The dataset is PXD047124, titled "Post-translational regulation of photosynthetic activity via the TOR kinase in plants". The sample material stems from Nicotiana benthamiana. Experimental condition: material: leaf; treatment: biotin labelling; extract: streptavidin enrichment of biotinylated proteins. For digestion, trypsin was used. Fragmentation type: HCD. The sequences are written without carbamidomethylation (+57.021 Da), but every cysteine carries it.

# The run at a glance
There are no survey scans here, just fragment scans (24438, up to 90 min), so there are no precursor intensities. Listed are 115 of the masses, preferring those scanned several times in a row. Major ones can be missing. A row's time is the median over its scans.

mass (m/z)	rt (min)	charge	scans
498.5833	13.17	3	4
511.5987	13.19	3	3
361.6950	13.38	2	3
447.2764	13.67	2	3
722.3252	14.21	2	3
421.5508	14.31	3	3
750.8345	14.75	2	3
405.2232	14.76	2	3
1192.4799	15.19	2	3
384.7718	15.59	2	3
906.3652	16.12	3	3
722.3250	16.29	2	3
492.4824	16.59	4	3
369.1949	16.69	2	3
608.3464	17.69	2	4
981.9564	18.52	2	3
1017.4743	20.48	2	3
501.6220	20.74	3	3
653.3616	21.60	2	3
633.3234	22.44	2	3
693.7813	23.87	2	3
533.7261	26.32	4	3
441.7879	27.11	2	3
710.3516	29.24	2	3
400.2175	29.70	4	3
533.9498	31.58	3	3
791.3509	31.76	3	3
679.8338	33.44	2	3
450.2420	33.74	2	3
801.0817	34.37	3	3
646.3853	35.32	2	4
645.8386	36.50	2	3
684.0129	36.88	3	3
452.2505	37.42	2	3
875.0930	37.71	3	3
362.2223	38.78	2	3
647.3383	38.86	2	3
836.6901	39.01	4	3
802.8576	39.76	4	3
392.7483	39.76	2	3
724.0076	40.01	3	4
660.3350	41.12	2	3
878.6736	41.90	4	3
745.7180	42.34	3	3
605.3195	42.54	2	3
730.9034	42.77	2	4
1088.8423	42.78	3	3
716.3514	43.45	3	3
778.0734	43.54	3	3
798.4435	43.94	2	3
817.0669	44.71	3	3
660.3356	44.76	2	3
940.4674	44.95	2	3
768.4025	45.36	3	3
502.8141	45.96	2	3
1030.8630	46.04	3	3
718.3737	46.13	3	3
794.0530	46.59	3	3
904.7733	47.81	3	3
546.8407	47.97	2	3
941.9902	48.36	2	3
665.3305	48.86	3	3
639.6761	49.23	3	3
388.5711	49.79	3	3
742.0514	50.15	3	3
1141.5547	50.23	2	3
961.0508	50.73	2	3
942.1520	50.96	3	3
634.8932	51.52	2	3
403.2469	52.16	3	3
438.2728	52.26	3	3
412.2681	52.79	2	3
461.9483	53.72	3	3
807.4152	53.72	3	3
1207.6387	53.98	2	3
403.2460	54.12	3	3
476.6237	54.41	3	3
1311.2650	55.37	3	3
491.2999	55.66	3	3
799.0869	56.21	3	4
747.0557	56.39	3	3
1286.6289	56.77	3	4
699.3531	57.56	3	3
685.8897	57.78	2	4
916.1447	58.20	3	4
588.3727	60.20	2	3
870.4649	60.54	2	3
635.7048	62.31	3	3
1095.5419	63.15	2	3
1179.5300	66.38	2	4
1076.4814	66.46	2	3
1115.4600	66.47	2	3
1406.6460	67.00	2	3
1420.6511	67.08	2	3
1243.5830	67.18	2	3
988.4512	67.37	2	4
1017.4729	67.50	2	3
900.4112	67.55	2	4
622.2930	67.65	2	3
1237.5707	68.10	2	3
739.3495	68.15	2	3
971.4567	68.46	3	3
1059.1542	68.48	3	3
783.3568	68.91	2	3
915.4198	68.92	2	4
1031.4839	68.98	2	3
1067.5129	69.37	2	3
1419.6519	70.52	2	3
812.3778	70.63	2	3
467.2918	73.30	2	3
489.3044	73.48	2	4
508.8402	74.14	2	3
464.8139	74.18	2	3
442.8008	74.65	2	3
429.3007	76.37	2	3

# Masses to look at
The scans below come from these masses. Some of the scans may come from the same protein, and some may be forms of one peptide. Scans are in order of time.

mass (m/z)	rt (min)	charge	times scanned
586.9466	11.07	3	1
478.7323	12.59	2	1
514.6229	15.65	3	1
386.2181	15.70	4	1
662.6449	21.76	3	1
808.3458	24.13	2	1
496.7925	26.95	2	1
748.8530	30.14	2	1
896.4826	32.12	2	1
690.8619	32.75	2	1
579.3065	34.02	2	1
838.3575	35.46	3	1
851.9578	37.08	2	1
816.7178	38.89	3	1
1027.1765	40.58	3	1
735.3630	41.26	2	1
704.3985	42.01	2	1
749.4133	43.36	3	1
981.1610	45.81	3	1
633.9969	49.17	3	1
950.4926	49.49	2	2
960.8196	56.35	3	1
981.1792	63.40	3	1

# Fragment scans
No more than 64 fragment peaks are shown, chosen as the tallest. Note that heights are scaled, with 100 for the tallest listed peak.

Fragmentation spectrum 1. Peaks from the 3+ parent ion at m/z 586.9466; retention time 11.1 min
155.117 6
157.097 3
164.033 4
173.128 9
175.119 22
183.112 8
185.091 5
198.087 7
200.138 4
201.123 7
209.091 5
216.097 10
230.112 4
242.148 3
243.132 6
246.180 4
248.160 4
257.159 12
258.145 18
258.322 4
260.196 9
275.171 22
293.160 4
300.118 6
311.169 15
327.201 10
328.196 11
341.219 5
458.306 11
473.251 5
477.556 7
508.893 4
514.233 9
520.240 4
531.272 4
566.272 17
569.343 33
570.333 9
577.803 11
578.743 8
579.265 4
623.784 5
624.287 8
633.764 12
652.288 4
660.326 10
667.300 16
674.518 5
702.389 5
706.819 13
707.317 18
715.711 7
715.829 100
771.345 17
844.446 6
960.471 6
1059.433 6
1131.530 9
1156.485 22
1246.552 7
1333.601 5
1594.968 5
Ion assignments:
y2: 275.171
y6: 702.389
y8: 960.471
y10: 1131.530
y10^2: 566.272
y11: 1246.552
y11^2: 623.784
y12: 1333.601
y12^2: 667.300
y13^2: 715.829
y13^3: 477.556
y14^3: 520.240
b2: 201.123
y2-H2O: 257.159
y2-NH3: 258.145
y13-H2O^2: 706.819
y13-NH3^2: 707.317
y14-NH3^2: 771.345
b2-H2O: 183.112
b3-H2O: 311.169
a2: 173.128
int(PS-CO): 157.097
int(PS): 185.091
int(SQ-H2O): 198.087
int(SQ): 216.097
int(PSD): 300.118
y11^2 iso1: 624.287
Candidate peptides:
1) LSQPSDGNEEGRVDQK (99%)

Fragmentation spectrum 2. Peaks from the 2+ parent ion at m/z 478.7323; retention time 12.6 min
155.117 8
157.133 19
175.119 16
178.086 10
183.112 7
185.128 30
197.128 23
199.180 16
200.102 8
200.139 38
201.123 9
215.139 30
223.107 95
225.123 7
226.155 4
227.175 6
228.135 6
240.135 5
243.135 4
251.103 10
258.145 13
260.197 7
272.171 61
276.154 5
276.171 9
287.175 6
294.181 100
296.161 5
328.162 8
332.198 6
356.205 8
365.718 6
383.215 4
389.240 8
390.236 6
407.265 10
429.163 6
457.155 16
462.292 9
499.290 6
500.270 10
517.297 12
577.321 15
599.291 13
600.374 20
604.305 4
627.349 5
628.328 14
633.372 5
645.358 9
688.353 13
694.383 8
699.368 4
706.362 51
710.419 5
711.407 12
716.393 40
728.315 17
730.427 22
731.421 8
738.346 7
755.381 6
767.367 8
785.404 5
Ion assignments:
y2: 260.197
y4: 462.292
y5: 577.321
y6: 706.362
b2: 251.103
y6-H2O: 688.353
a2: 223.107
Candidate peptides:
1) SYEDTTLK (95%)

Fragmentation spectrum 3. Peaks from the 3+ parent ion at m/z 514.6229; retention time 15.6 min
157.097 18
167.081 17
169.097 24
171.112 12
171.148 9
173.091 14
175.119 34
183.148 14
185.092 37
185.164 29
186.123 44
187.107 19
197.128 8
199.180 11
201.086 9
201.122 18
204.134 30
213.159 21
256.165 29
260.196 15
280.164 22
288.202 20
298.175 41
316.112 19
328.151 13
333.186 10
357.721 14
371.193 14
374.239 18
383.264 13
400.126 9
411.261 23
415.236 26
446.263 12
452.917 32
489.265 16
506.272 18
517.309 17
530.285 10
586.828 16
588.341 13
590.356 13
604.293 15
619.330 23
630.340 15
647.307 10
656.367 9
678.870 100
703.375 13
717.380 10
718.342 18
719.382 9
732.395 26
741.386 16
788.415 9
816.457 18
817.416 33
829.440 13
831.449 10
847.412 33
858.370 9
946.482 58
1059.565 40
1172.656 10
Ion assignments:
y2: 204.134
y4: 374.239
y5: 489.265
y6: 604.293
y8: 847.412
y9: 946.482
y10: 1059.565
y10^2: 530.285
y11: 1172.656
y11^2: 586.828
y12^2: 630.340
y13^2: 678.870
y13^3: 452.917
b2: 186.123
y2-NH3: 187.107
b2-NH3: 169.097
int(PSI-H2O): 280.164
int(PSI): 298.175
int(PSII): 411.261
Candidate peptides:
1) GKPSIIVDKDDGLGK (99%)

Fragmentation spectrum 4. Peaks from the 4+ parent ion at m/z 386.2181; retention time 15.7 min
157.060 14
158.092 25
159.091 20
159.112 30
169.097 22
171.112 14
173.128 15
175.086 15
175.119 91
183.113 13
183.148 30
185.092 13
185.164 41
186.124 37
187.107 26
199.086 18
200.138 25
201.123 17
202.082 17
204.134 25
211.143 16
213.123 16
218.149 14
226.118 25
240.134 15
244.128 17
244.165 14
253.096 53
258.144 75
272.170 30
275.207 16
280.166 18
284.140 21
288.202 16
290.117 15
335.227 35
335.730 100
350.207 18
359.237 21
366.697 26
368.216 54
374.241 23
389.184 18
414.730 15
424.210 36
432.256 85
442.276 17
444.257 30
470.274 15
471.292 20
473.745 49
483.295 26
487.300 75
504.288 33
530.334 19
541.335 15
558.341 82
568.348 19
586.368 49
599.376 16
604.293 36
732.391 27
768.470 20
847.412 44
The same neutral mass as scan 3, in a different charge state and at about the same time. Shared peaks include scan 3's b2, y2, y4, y6 and y8.
Ion assignments:
y2: 204.134
y3^2: 159.112
y4: 374.241
y6: 604.293
y7: 732.391
y7^2: 366.697
y8: 847.412
y8^2: 424.210
y9^2: 473.745
b2: 186.124
b5: 483.295
y2-NH3: 187.107
b2-NH3: 169.097
Candidate peptides:
1) GKPSIIVDKDDGLGK (99%)

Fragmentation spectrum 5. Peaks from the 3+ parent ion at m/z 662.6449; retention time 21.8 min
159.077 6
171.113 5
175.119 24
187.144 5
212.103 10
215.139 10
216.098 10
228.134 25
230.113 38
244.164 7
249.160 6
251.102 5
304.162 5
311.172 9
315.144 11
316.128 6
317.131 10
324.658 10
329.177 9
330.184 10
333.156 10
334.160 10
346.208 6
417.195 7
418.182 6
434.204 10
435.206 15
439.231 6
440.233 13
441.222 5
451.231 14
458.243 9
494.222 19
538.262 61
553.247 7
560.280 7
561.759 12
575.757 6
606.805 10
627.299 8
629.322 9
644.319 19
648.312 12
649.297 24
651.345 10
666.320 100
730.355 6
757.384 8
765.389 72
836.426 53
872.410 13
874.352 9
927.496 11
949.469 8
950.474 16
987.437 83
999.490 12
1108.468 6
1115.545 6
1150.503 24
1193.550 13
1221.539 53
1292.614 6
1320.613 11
Ion assignments:
y1: 175.119
y2: 304.162
y3: 451.231
y4: 538.262
y5: 666.320
y6: 765.389
y7: 836.426
y8: 999.490
b2: 215.139
b5: 629.322
b6: 757.384
b7: 872.410
b8: 987.437
b8^2: 494.222
b9: 1150.503
b9^2: 575.757
b10: 1221.539
b11: 1320.613
y3-NH3: 434.204
y5-H2O: 648.312
y5-NH3: 649.297
y5-H2O^2: 324.658
a2: 187.144
a10: 1193.550
a11: 1292.614
int(AV): 171.113
int(QS): 216.098
int(VQ): 228.134
Candidate peptides:
1) ITREEQDDYAVQSFER (99%)

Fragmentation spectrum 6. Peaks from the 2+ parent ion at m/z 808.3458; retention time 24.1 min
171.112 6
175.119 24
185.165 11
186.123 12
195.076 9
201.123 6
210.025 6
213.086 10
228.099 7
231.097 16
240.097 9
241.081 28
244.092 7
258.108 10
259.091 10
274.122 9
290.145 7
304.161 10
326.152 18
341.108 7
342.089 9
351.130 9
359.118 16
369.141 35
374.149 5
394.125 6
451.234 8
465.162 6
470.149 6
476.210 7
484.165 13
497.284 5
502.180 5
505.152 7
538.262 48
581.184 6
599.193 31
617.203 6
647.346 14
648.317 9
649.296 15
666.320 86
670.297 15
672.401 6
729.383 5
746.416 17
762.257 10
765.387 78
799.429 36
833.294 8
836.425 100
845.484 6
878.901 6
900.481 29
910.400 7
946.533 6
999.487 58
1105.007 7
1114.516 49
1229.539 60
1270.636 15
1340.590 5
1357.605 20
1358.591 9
Against scan 5, the neutral mass is about 370.24 Da lighter. The peaks in common include that scan's y1, y2, y3, y4, y5, y6, y7 and y8. Shifted by that mass: scan 5's b5 to 259.091 (b2 here), b7 to 502.180 (b4 here), b8 to 617.203 (b5 here).
Ion assignments:
y1: 175.119
y2: 304.161
y3: 451.234
y4: 538.262
y5: 666.320
y6: 765.387
y7: 836.425
y8: 999.487
y9: 1114.516
y10: 1229.539
y11: 1357.605
b2: 259.091
b4: 502.180
b5: 617.203
y5-H2O: 648.317
y5-NH3: 649.296
y11-NH3: 1340.590
y11-H2O^2: 670.297
b2-H2O: 241.081
b3-H2O: 369.141
b4-H2O: 484.165
b5-H2O: 599.193
b6-H2O: 762.257
b7-H2O: 833.294
a2: 231.097
int(AV): 171.112
int(EQ-H2O): 240.097
int(QD): 244.092
int(EQ): 258.108
int(QDD): 359.118
int(DDY): 394.125
int(DDYA): 465.162
Candidate peptides:
1) EEQDDYAVQSFER (99%)

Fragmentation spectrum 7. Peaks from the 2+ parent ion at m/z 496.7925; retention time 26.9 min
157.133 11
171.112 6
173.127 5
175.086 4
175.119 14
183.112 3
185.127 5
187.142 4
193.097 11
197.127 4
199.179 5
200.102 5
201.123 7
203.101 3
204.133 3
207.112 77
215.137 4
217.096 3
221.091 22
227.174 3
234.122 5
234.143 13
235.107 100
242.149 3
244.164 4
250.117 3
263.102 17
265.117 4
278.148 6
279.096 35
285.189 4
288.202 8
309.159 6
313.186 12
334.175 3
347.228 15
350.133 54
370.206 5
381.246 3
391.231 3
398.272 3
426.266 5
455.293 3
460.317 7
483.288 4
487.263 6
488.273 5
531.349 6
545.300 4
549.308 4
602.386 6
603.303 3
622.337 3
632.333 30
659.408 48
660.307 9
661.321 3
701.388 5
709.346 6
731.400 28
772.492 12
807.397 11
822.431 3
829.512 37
Ion assignments:
y2: 234.143
y3: 347.228
y4: 460.317
y5: 531.349
y6: 602.386
y7: 659.408
y8: 772.492
y9: 829.512
b2: 221.091
b3: 334.175
a2: 193.097
precursor-NH3^2: 488.273
int(GAA): 200.102
int(LGA): 242.149
int(LGAA): 313.186
Candidate peptides:
1) YGLGAAILSK (99%)

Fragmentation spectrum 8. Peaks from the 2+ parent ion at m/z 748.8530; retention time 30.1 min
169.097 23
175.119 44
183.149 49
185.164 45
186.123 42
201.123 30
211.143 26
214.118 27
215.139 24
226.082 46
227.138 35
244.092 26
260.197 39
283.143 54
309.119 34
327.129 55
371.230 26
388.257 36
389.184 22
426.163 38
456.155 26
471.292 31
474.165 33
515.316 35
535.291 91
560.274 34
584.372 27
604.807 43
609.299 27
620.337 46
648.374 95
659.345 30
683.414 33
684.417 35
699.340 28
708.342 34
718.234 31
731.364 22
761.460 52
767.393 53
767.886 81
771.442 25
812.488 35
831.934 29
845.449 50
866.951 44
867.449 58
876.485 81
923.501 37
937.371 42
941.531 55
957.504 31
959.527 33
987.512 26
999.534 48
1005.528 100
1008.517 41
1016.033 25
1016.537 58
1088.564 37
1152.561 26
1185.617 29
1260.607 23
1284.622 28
Ion assignments:
y2: 260.197
y3: 388.257
y4: 535.291
y5: 648.374
y6: 761.460
y7: 876.485
y8: 1005.528
y9: 1152.561
b2: 244.092
y3-NH3: 371.230
y4-CH4SO: 471.292
y5-CH4SO: 584.372
y7-CH4SO: 812.488
y8-CH4SO: 941.531
y8-H2O: 987.512
y9-CH4SO: 1088.564
b2-H2O: 226.082
b3-H2O: 327.129
b4-H2O: 474.165
b6-H2O: 718.234
int(LM(ox)Q): 389.184
Candidate peptides:
1) ENTM(ox)EDILM(ox)QLK (99%)

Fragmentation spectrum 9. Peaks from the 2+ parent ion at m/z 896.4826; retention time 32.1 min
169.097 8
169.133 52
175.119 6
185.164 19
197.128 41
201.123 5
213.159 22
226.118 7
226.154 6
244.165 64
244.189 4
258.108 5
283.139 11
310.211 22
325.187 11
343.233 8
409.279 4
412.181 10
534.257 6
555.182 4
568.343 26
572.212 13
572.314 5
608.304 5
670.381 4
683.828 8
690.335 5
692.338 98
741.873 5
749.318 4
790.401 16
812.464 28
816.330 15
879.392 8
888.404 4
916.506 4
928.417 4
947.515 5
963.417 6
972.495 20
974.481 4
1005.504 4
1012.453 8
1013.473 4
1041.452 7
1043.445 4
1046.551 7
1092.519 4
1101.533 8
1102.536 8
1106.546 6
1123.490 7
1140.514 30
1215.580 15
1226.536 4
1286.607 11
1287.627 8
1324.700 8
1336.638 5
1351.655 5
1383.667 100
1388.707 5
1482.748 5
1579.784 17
Ion assignments:
y2: 244.165
y3: 343.233
y5: 568.343
y7: 812.464
y8: 972.495
y9: 1101.533
y10: 1215.580
y11: 1286.607
y12: 1383.667
y12^2: 692.338
y13: 1482.748
y13^2: 741.873
y14: 1579.784
y14^2: 790.401
b2: 213.159
b3: 310.211
b4: 409.279
y2-H2O: 226.154
y12-NH3^2: 683.828
a2: 185.164
int(PA): 169.097
int(VP-CO): 169.133
int(VP): 197.128
int(PQ): 226.118
int(PAN): 283.139
int(PQV): 325.187
int(PANE): 412.181
int(PANEC): 572.212
int(PVPANE): 608.304
y9 iso1: 1102.536
Candidate peptides:
1) LVPVPANECPFPQVPK (90%)

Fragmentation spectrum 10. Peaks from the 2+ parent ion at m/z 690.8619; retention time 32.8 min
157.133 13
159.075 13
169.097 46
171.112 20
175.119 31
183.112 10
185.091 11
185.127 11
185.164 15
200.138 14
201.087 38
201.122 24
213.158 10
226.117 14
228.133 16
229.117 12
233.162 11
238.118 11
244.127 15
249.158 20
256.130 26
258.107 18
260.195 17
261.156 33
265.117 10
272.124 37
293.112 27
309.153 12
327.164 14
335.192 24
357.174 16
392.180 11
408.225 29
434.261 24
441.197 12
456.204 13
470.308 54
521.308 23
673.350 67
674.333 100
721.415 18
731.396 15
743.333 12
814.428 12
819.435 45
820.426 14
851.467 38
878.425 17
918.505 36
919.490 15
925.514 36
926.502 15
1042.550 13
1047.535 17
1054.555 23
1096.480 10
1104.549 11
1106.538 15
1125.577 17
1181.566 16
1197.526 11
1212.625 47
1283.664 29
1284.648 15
Ion assignments:
y1: 175.119
y4: 470.308
y7: 819.435
y8: 918.505
y9: 1047.535
b2: 171.112
Candidate peptides:
1) AVYEVSFDPVVR (90%)

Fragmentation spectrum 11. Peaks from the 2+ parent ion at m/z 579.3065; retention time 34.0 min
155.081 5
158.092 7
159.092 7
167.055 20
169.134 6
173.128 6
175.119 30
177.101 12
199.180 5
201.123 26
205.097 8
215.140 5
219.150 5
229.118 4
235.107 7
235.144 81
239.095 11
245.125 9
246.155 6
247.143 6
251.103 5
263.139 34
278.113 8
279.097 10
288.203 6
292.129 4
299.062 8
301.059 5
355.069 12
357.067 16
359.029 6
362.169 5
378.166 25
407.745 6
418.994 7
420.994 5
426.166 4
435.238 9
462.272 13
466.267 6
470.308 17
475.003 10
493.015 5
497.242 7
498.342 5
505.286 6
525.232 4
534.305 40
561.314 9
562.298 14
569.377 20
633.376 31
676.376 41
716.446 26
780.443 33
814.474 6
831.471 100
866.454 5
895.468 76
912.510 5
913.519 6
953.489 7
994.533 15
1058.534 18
Ion assignments:
y1: 175.119
y2: 288.203
y3: 435.238
y4: 534.305
y5: 633.376
y6: 780.443
y7: 895.468
y8: 1058.534
b2: 263.139
b3: 378.166
b4: 525.232
y1-NH3: 158.092
y4-CH4SO: 470.308
y5-CH4SO: 569.377
y6-CH4SO: 716.446
y7-CH4SO: 831.471
y8-CH4SO: 994.533
a2: 235.144
a4: 497.242
int(FV-CO): 219.150
int(FV): 247.143
int(YD-CO): 251.103
int(YD): 279.097
int(DFV): 362.169
int(YDF): 426.166
Candidate peptides:
1) VYDFVVM(ox)LR (99%)

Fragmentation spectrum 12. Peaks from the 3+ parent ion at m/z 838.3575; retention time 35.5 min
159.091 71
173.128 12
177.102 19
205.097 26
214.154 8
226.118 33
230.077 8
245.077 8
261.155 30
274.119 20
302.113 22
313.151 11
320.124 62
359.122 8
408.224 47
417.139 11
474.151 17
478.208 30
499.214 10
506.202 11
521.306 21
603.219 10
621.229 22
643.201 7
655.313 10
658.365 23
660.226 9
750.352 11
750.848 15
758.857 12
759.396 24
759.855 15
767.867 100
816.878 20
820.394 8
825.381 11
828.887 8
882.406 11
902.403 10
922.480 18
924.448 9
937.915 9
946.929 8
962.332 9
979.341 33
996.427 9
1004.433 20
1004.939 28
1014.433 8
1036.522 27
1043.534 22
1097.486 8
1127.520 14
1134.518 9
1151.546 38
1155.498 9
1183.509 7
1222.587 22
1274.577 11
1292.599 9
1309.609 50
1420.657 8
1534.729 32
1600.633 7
Ion assignments:
y2: 261.155
y3: 408.224
y4: 521.306
y5: 658.365
y7: 922.480
y8: 1036.522
y9: 1151.546
y10: 1222.587
y11: 1309.609
y11^2: 655.313
y13: 1534.729
y13^2: 767.867
y14^2: 825.381
y15^2: 882.406
y16^2: 946.929
y17^2: 1004.433
y18^2: 1097.486
y20^2: 1183.509
b2: 205.097
b3: 320.124
b4: 506.202
b5: 621.229
b8: 979.341
y9-NH3: 1134.518
y11-NH3: 1292.599
y12-NH3: 1420.657
y13-H2O^2: 758.857
y16-H2O^2: 937.915
b3-H2O: 302.113
b5-H2O: 603.219
a2: 177.102
a4: 478.208
int(PQ): 226.118
int(ND): 230.077
int(DE): 245.077
int(PQS): 313.151
int(DEN): 359.122
int(DWD): 417.139
int(PQSAD): 499.214
imm(W): 159.091
y17^2 iso1: 1004.939
Candidate peptides:
1) FGDWDENDPQSADNYTHIFNK (75%)

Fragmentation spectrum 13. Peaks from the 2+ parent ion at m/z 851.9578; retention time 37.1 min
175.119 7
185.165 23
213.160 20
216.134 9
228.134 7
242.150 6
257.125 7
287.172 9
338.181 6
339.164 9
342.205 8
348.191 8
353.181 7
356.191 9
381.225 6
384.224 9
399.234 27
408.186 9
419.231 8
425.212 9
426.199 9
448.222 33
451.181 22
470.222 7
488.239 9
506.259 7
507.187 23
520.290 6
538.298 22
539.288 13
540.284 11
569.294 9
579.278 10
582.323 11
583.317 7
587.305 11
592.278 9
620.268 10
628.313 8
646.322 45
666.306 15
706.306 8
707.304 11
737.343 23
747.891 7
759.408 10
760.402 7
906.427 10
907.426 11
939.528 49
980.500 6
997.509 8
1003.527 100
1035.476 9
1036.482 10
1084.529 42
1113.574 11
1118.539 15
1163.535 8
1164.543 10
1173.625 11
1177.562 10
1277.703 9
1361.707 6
Ion assignments:
y4: 448.222
y6: 646.322
y7: 759.408
y9: 1003.527
y11: 1173.625
y13: 1361.707
b2: 213.160
b3: 342.205
b6: 587.305
y3-CH4SO: 287.172
y4-CH4SO: 384.224
y6-CH4SO: 582.323
y6-H2O: 628.313
y9-CH4SO: 939.528
b6-H2O: 569.294
a2: 185.165
Candidate peptides:
1) LVESTGIPFLPTPM(ox)GK (99%)

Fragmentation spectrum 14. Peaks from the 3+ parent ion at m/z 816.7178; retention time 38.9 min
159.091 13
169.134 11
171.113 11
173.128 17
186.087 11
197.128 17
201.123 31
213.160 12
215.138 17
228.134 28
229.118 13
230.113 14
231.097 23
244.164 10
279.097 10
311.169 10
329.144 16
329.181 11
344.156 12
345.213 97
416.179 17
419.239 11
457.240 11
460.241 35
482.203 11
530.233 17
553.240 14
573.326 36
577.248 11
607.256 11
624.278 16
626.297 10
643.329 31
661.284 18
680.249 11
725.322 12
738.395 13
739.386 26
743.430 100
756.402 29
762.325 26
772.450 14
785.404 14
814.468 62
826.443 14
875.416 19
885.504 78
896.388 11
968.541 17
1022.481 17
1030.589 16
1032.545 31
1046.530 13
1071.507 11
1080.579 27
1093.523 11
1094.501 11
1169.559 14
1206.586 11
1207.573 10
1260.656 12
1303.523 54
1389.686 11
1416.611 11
Ion assignments:
y3: 345.213
y4: 460.241
y5: 573.326
y7: 743.430
y8: 814.468
y9: 885.504
y10: 1032.545
y12: 1260.656
y13: 1389.686
b4: 482.203
b5: 553.240
b6: 624.278
b7: 725.322
b9: 896.388
b12: 1303.523
b13: 1416.611
y10-CH4SO: 968.541
b6-NH3: 607.256
int(GI): 171.113
int(NA): 186.087
int(DL-CO): 201.123
int(DL): 229.118
int(ATG): 230.113
int(ATGN): 344.156
Candidate peptides:
1) FGYNAATGNYEDLM(ox)AAGIIDPTK (99%)

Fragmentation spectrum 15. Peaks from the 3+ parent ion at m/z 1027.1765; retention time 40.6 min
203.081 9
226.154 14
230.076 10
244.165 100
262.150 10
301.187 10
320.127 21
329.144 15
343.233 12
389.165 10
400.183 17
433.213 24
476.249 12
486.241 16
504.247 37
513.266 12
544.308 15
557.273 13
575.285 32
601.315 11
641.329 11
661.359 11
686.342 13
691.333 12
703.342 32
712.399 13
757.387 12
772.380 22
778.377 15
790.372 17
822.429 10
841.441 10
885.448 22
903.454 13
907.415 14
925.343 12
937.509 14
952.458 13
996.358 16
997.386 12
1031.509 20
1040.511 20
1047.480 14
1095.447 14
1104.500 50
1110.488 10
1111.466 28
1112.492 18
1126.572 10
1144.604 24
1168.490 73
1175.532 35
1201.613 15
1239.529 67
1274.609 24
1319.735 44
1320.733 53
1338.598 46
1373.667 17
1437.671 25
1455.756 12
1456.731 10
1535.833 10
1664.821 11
Ion assignments:
y2: 244.165
y3: 343.233
y5: 544.308
y10: 1111.466
y11: 1168.490
y12: 1239.529
y13: 1338.598
y14: 1437.671
b3: 320.127
b4: 433.213
b5: 504.247
b6: 575.285
b7: 703.342
b8: 790.372
b9: 903.454
b10: 1031.509
b11: 1144.604
b12: 1201.613
y2-H2O: 226.154
b5-H2O: 486.241
b6-H2O: 557.273
b9-H2O: 885.448
a5: 476.249
int(ND): 230.076
int(NDV): 329.144
int(GIND): 400.183
Candidate peptides:
1) ATM(ox)LAAQSIQLGINDVVVAGGM(diox)ESMSNVPK (45%)
2) ATM(ox)LAAQSIQLGINDVVVAGGMESM(diox)SNVPK (40%)
These differ only in where the modification sits.

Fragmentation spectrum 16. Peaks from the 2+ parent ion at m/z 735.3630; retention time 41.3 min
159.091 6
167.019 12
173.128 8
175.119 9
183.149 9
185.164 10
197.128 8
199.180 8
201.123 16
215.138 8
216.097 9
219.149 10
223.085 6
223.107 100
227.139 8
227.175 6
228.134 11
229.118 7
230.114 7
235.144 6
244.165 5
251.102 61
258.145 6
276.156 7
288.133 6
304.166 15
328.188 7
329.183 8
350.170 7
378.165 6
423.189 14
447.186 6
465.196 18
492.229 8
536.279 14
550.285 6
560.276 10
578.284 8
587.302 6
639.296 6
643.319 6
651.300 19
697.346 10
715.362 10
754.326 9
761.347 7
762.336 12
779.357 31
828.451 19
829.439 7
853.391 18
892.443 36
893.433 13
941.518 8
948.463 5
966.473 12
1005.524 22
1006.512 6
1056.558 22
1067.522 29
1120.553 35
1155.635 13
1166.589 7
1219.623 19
Ion assignments:
y2: 276.156
y3: 423.189
y4: 536.279
y5: 651.300
y6: 779.357
y7: 892.443
y8: 1005.524
y9: 1120.553
y10: 1219.623
b2: 251.102
b3: 350.170
b4: 465.196
b5: 578.284
y2-H2O: 258.145
y5-CH4SO: 587.302
y6-CH4SO: 715.362
y6-H2O: 761.347
y6-NH3: 762.336
y9-CH4SO: 1056.558
b4-H2O: 447.186
b5-H2O: 560.276
a2: 223.107
a5: 550.285
int(LL-CO): 199.180
int(DL-CO): 201.123
int(LL): 227.175
int(DL): 229.118
int(VDL): 328.188
int(YVD): 378.165
Candidate peptides:
1) SYVDLLQDLM(ox)EK (99%)

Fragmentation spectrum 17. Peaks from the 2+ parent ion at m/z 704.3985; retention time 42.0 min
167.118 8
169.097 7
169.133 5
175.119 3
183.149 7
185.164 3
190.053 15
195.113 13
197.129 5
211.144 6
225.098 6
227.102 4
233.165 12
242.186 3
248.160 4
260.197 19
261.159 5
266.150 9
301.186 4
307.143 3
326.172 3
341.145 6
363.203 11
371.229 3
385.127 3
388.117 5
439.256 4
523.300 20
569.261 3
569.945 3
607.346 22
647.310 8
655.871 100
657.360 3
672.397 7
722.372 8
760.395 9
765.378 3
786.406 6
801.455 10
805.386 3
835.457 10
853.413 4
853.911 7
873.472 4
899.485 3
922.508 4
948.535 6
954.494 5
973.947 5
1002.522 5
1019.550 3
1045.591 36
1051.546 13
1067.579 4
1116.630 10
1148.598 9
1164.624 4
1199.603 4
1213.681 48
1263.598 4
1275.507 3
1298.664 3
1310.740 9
Ion assignments:
y2: 260.197
y5: 607.346
y6: 722.372
y7: 835.457
y9: 1045.591
y9^2: 523.300
y10: 1116.630
y11: 1213.681
y12: 1310.740
y12^2: 655.871
b2: 195.113
b4: 363.203
b8: 801.455
b10: 1019.550
b11: 1148.598
y2-H2O: 242.186
y3-H2O: 371.229
a2: 167.118
int(PA): 169.097
int(PL-CO): 183.149
int(PL): 211.144
int(PPA): 266.150
int(PLLD): 439.256
int(PLLDFA): 657.360
Candidate peptides:
1) PPPAPLLDFAELK (99%)

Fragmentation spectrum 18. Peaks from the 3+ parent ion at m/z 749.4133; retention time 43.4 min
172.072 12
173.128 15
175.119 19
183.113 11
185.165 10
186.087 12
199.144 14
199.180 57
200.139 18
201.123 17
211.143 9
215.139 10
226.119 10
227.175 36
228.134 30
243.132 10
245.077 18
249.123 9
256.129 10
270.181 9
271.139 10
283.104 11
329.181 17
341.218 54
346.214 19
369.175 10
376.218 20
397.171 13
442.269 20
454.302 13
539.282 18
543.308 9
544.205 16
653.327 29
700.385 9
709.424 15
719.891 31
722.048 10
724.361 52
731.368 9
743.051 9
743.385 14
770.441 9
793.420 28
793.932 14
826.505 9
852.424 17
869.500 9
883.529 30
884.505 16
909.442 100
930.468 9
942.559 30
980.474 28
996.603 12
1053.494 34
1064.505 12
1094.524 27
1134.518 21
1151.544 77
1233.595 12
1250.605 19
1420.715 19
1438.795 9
Ion assignments:
y4: 376.218
y5: 539.282
y6: 653.327
y7: 724.361
y8: 852.424
y9: 909.442
y10: 980.474
y11: 1094.524
y12: 1151.544
y13: 1250.605
y15: 1420.715
b2: 227.175
b3: 341.218
b4: 454.302
b8: 826.505
b9: 883.529
b10: 996.603
y2-H2O: 200.139
y2-NH3: 201.123
y12-NH3: 1134.518
y13-NH3: 1233.595
b7-H2O: 709.424
a2: 199.180
int(GN): 172.072
int(NA): 186.087
int(VV): 199.144
int(IN): 228.134
int(VGL): 270.181
int(VGN): 271.139
Candidate peptides:
1) IINISSVVGLVGNAGQANYSAAK (99%)

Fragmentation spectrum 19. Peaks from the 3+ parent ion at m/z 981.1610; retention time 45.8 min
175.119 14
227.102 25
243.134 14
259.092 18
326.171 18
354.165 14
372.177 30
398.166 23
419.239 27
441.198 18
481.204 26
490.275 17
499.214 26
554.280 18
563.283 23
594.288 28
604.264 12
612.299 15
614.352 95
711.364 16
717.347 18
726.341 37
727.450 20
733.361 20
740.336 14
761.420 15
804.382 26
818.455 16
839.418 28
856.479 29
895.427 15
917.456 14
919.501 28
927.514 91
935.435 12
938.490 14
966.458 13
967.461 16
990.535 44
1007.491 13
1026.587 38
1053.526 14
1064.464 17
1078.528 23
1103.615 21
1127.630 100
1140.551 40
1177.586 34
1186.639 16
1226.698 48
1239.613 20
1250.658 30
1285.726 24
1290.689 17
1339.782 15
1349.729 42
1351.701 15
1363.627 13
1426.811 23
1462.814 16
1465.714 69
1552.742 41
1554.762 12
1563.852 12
Ion assignments:
y5: 563.283
y6: 726.341
y7: 839.418
y8: 938.490
y9: 1053.526
y10: 1140.551
y11: 1239.613
y13: 1465.714
y13^2: 733.361
y14: 1552.742
b7: 740.336
b10: 1007.491
b11: 1078.528
b12: 1177.586
b13: 1290.689
int(PEV): 326.171
Candidate peptides:
1) ALSSAYM(ox)PIGAVLVSPEVSDVIYSQSNK (90%)
Likely also present: DPNATIVM(ox)LATGTGIAPFR (2+), giving y1 175.119, b4 398.166, y3 419.239, y4 490.275, b5 499.214, b6 612.299, b7 711.364, y8 818.455, y9 919.501, y10 990.535, y11 1103.615, y12 1250.658, y13 1349.729, y14 1462.814, y15 1563.852

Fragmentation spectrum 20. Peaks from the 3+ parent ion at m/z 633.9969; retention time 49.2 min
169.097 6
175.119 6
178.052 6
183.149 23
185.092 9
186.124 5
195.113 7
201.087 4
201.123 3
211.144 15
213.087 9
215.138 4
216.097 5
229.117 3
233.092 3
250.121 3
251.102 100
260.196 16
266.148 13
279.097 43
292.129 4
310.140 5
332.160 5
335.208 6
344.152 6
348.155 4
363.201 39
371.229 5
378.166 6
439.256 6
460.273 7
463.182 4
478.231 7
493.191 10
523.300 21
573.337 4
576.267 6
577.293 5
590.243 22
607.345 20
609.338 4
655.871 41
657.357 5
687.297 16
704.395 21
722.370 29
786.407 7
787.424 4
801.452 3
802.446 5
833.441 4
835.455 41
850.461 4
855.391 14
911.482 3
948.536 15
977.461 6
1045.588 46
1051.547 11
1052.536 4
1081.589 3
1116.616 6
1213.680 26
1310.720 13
Relative to scan 17, this peptide measures about 492.19 Da heavier. The peaks in common include scan 17's y6, y7, y9, y9^2, y10, y11, y12 and y12^2. Moved by the same mass: scan 17's b2 to 687.297 (b6 here), b4 to 855.391 (b8 here).
Ion assignments:
y2: 260.196
y4: 460.273
y5: 607.345
y6: 722.370
y7: 835.455
y8: 948.536
y9: 1045.588
y9^2: 523.300
y10: 1116.616
y11: 1213.680
y12: 1310.720
y12^2: 655.871
y13^2: 704.395
b2: 279.097
b3: 378.166
b4: 493.191
b5: 590.243
b6: 687.297
b8: 855.391
y3-H2O: 371.229
y15-H2O^2: 802.446
a2: 251.102
int(PA): 169.097
int(PL-CO): 183.149
int(DP-CO): 185.092
int(PP): 195.113
int(AE): 201.087
int(LD-CO): 201.123
int(PL): 211.144
int(DP): 213.087
int(LD): 229.117
int(PPA): 266.148
int(DPP): 310.140
int(FAE): 348.155
int(PPPA): 363.201
int(PLLD): 439.256
int(DFAE): 463.182
int(PPPAPL): 573.337
int(PLLDFA): 657.357
Candidate peptides:
1) DYVDPPPAPLLDFAELK (99%)

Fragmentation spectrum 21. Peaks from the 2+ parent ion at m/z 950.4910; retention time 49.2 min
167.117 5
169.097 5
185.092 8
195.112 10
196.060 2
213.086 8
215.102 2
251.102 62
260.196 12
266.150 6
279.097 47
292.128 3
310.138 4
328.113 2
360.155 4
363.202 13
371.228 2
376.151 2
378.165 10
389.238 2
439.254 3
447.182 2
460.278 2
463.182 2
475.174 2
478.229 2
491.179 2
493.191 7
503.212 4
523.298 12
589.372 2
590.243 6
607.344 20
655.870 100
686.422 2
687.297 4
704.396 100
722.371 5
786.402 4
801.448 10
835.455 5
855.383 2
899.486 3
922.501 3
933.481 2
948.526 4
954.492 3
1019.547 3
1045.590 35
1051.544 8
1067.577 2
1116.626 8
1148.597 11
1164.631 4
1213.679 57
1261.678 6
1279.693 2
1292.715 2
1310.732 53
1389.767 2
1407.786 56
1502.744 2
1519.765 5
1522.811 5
The same neutral mass as scan 20, at another charge and at about the same time. Shared peaks include that scan's y7, y9, y9^2, y10, y11, y12, y12^2 and y13^2.
Ion assignments:
y2: 260.196
y3: 389.238
y4: 460.278
y5: 607.344
y6: 722.371
y7: 835.455
y9: 1045.590
y9^2: 523.298
y10: 1116.626
y11: 1213.679
y12: 1310.732
y12^2: 655.870
y13: 1407.786
y13^2: 704.396
y14: 1522.811
b2: 279.097
b3: 378.165
b4: 493.191
b5: 590.243
b6: 687.297
b8: 855.383
y3-H2O: 371.228
y12-H2O: 1292.715
y13-H2O: 1389.767
b3-H2O: 360.155
a2: 251.102
int(PP-CO): 167.117
int(PA): 169.097
int(DP-CO): 185.092
int(PP): 195.112
int(DP): 213.086
int(VD): 215.102
int(PPA): 266.150
int(DPP): 310.138
int(PPPA): 363.202
int(PLLD): 439.254
int(DFAE): 463.182
int(PPAPLL): 589.372
Candidate peptides:
1) DYVDPPPAPLLDFAELK (99%)

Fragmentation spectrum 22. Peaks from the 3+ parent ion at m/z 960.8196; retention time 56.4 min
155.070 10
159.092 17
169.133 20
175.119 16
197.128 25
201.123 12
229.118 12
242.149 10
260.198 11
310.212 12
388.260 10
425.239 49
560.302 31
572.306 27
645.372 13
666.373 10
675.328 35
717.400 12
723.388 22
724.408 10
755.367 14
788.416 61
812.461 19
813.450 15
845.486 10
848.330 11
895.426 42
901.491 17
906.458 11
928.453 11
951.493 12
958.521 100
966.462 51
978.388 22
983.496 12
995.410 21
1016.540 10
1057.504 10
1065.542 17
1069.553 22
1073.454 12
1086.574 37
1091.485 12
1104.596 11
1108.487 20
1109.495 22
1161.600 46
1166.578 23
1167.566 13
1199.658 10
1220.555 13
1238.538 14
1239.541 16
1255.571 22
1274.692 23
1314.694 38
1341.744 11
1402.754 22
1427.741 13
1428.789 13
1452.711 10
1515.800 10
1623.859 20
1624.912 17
Ion assignments:
y2: 260.198
y3: 388.260
y5: 560.302
y6: 675.328
y7: 788.416
y8: 901.491
y9: 958.521
y10: 1086.574
y11: 1199.658
y12: 1314.694
y15^2: 812.461
b8: 848.330
b9: 995.410
b10: 1108.487
b11: 1255.571
y10-NH3: 1069.553
b9-NH3: 978.388
b10-NH3: 1091.485
b11-NH3: 1238.538
int(PVI): 310.212
int(PVID): 425.239
b10 iso1: 1109.495
b11-NH3 iso1: 1239.541
Candidate peptides:
1) NSNSSTEQFIFPVIDLQGIIDGDQIK isolated at M+2 (99%)

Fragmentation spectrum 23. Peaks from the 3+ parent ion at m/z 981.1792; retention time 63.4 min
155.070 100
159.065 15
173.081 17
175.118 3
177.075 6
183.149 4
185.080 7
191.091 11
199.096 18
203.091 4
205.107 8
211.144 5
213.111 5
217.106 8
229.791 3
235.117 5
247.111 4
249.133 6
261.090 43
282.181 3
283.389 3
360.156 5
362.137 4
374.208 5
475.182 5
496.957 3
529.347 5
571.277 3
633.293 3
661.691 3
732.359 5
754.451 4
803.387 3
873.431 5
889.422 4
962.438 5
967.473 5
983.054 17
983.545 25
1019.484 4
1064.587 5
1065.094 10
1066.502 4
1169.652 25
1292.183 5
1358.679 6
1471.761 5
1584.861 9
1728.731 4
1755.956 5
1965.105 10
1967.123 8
Ion assignments:
y1: 175.118
y4: 529.347
y7: 873.431
y11: 1358.679
y12: 1471.761
y13: 1584.861
y17: 1965.105
y17^2: 983.054
y18^2: 1064.587
y20^2: 1169.652
b2: 261.090
b3: 360.156
b4: 475.182
y8-H2O: 983.545
int(PIA): 282.181
int(M(ox)VD): 362.137
int(PLY): 374.208
y18^2 iso1: 1065.094
Candidate peptides:
1) (ac)-AM(ox)VDEPLYPIAVLIDELKNDDIQLR (99%)

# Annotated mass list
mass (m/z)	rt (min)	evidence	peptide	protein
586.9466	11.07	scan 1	LSQPSDGNEEGRVDQK	Ubiquitin-conjugating enzyme E2 variant 1B-like (A0A1U7WMQ0)
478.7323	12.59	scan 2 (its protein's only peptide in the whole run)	SYEDTTLK	Chaperone protein dnaJ 15 (A0A1U7X707) (rests on one peptide)
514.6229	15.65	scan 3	GKPSIIVDKDDGLGK	AACT1
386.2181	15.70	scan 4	GKPSIIVDKDDGLGK	AACT1
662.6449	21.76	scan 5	ITREEQDDYAVQSFER	AACT1
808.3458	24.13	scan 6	EEQDDYAVQSFER	AACT1
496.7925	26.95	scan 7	YGLGAAILSK	Betaine aldehyde dehydrogenase, chloroplastic-like (A0A1U7YLS3)
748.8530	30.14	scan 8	ENTM(ox)EDILM(ox)QLK	Ubiquitin-conjugating enzyme E2 variant 1B-like (A0A1U7WMQ0)
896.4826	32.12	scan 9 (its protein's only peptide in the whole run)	LVPVPANECPFPQVPK	Uncharacterized protein LOC104215021 (A0A1U7VL42) (rests on one peptide)
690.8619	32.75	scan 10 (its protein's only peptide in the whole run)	AVYEVSFDPVVR	Uncharacterized protein LOC107808188 isoform X1 (A0AC58U101) (rests on one peptide)
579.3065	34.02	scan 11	VYDFVVM(ox)LR	glutathione transferase (A0A1U7WL63)
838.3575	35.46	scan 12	FGDWDENDPQSADNYTHIFNK (uncertain)	-
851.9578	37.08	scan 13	LVESTGIPFLPTPM(ox)GK	2-hydroxyacyl-CoA lyase (A0A1U7V9V6)
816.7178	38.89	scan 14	FGYNAATGNYEDLM(ox)AAGIIDPTK	Chaperonin 60 subunit beta 2, chloroplastic (A0A1U7XDU4)
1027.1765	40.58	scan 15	ATM(ox)LAAQSIQLGINDVVVAGGM(diox)ESMSNVPK (site uncertain)	AACT1
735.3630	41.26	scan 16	SYVDLLQDLM(ox)EK	LOW QUALITY PROTEIN: protein transport protein SEC31 homolog B-like (A0A1S3YC29)
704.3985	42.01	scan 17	PPPAPLLDFAELK	Aquaporin PIP2-7 (A0A1U7X799)
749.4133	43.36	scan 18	IINISSVVGLVGNAGQANYSAAK	3-oxoacyl-[acyl-carrier-protein] reductase (A0A1U7XIY3)
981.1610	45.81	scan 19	ALSSAYM(ox)PIGAVLVSPEVSDVIYSQSNK	Gamma aminobutyrate transaminase 1, mitochondrial (A0A1U7Z232)
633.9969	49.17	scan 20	DYVDPPPAPLLDFAELK	Aquaporin PIP2-7 (A0A1U7X799)
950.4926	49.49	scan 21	DYVDPPPAPLLDFAELK	Aquaporin PIP2-7 (A0A1U7X799)
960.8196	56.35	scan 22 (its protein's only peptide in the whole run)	NSNSSTEQFIFPVIDLQGIIDGDQIK isolated at M+2	1-aminocyclopropane-1-carboxylate oxidase homolog 1-like (A0A1U7VKR8) (rests on one peptide)
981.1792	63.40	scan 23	(ac)-AM(ox)VDEPLYPIAVLIDELKNDDIQLR	Serine/threonine-protein phosphatase 2A 65 kDa regulatory subunit A beta isoform (A0A1U7VVT0)

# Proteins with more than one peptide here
- Scans 1 and 8: 2 peptides of Ubiquitin-conjugating enzyme E2 variant 1B-like (LOC104230185, A0A1U7WMQ0, Nicotiana sylvestris). These scans cover residues 118-129 and 140-155 of its 164 residues.
- Scans 3, 4, 5, 6 and 15: 4 peptides of Acetyl-CoA acetyltransferase, cytosolic 1 (AACT1, Q5XMB8, Nicotiana tabacum). These scans cover residues 104-133, 180-195 and 219-233 of its 404 residues.
- Scans 17, 20 and 21: 2 peptides of Aquaporin PIP2-7 (LOC104231461, A0A1U7X799, Nicotiana sylvestris). These scans cover residues 18-34 of its 284 residues.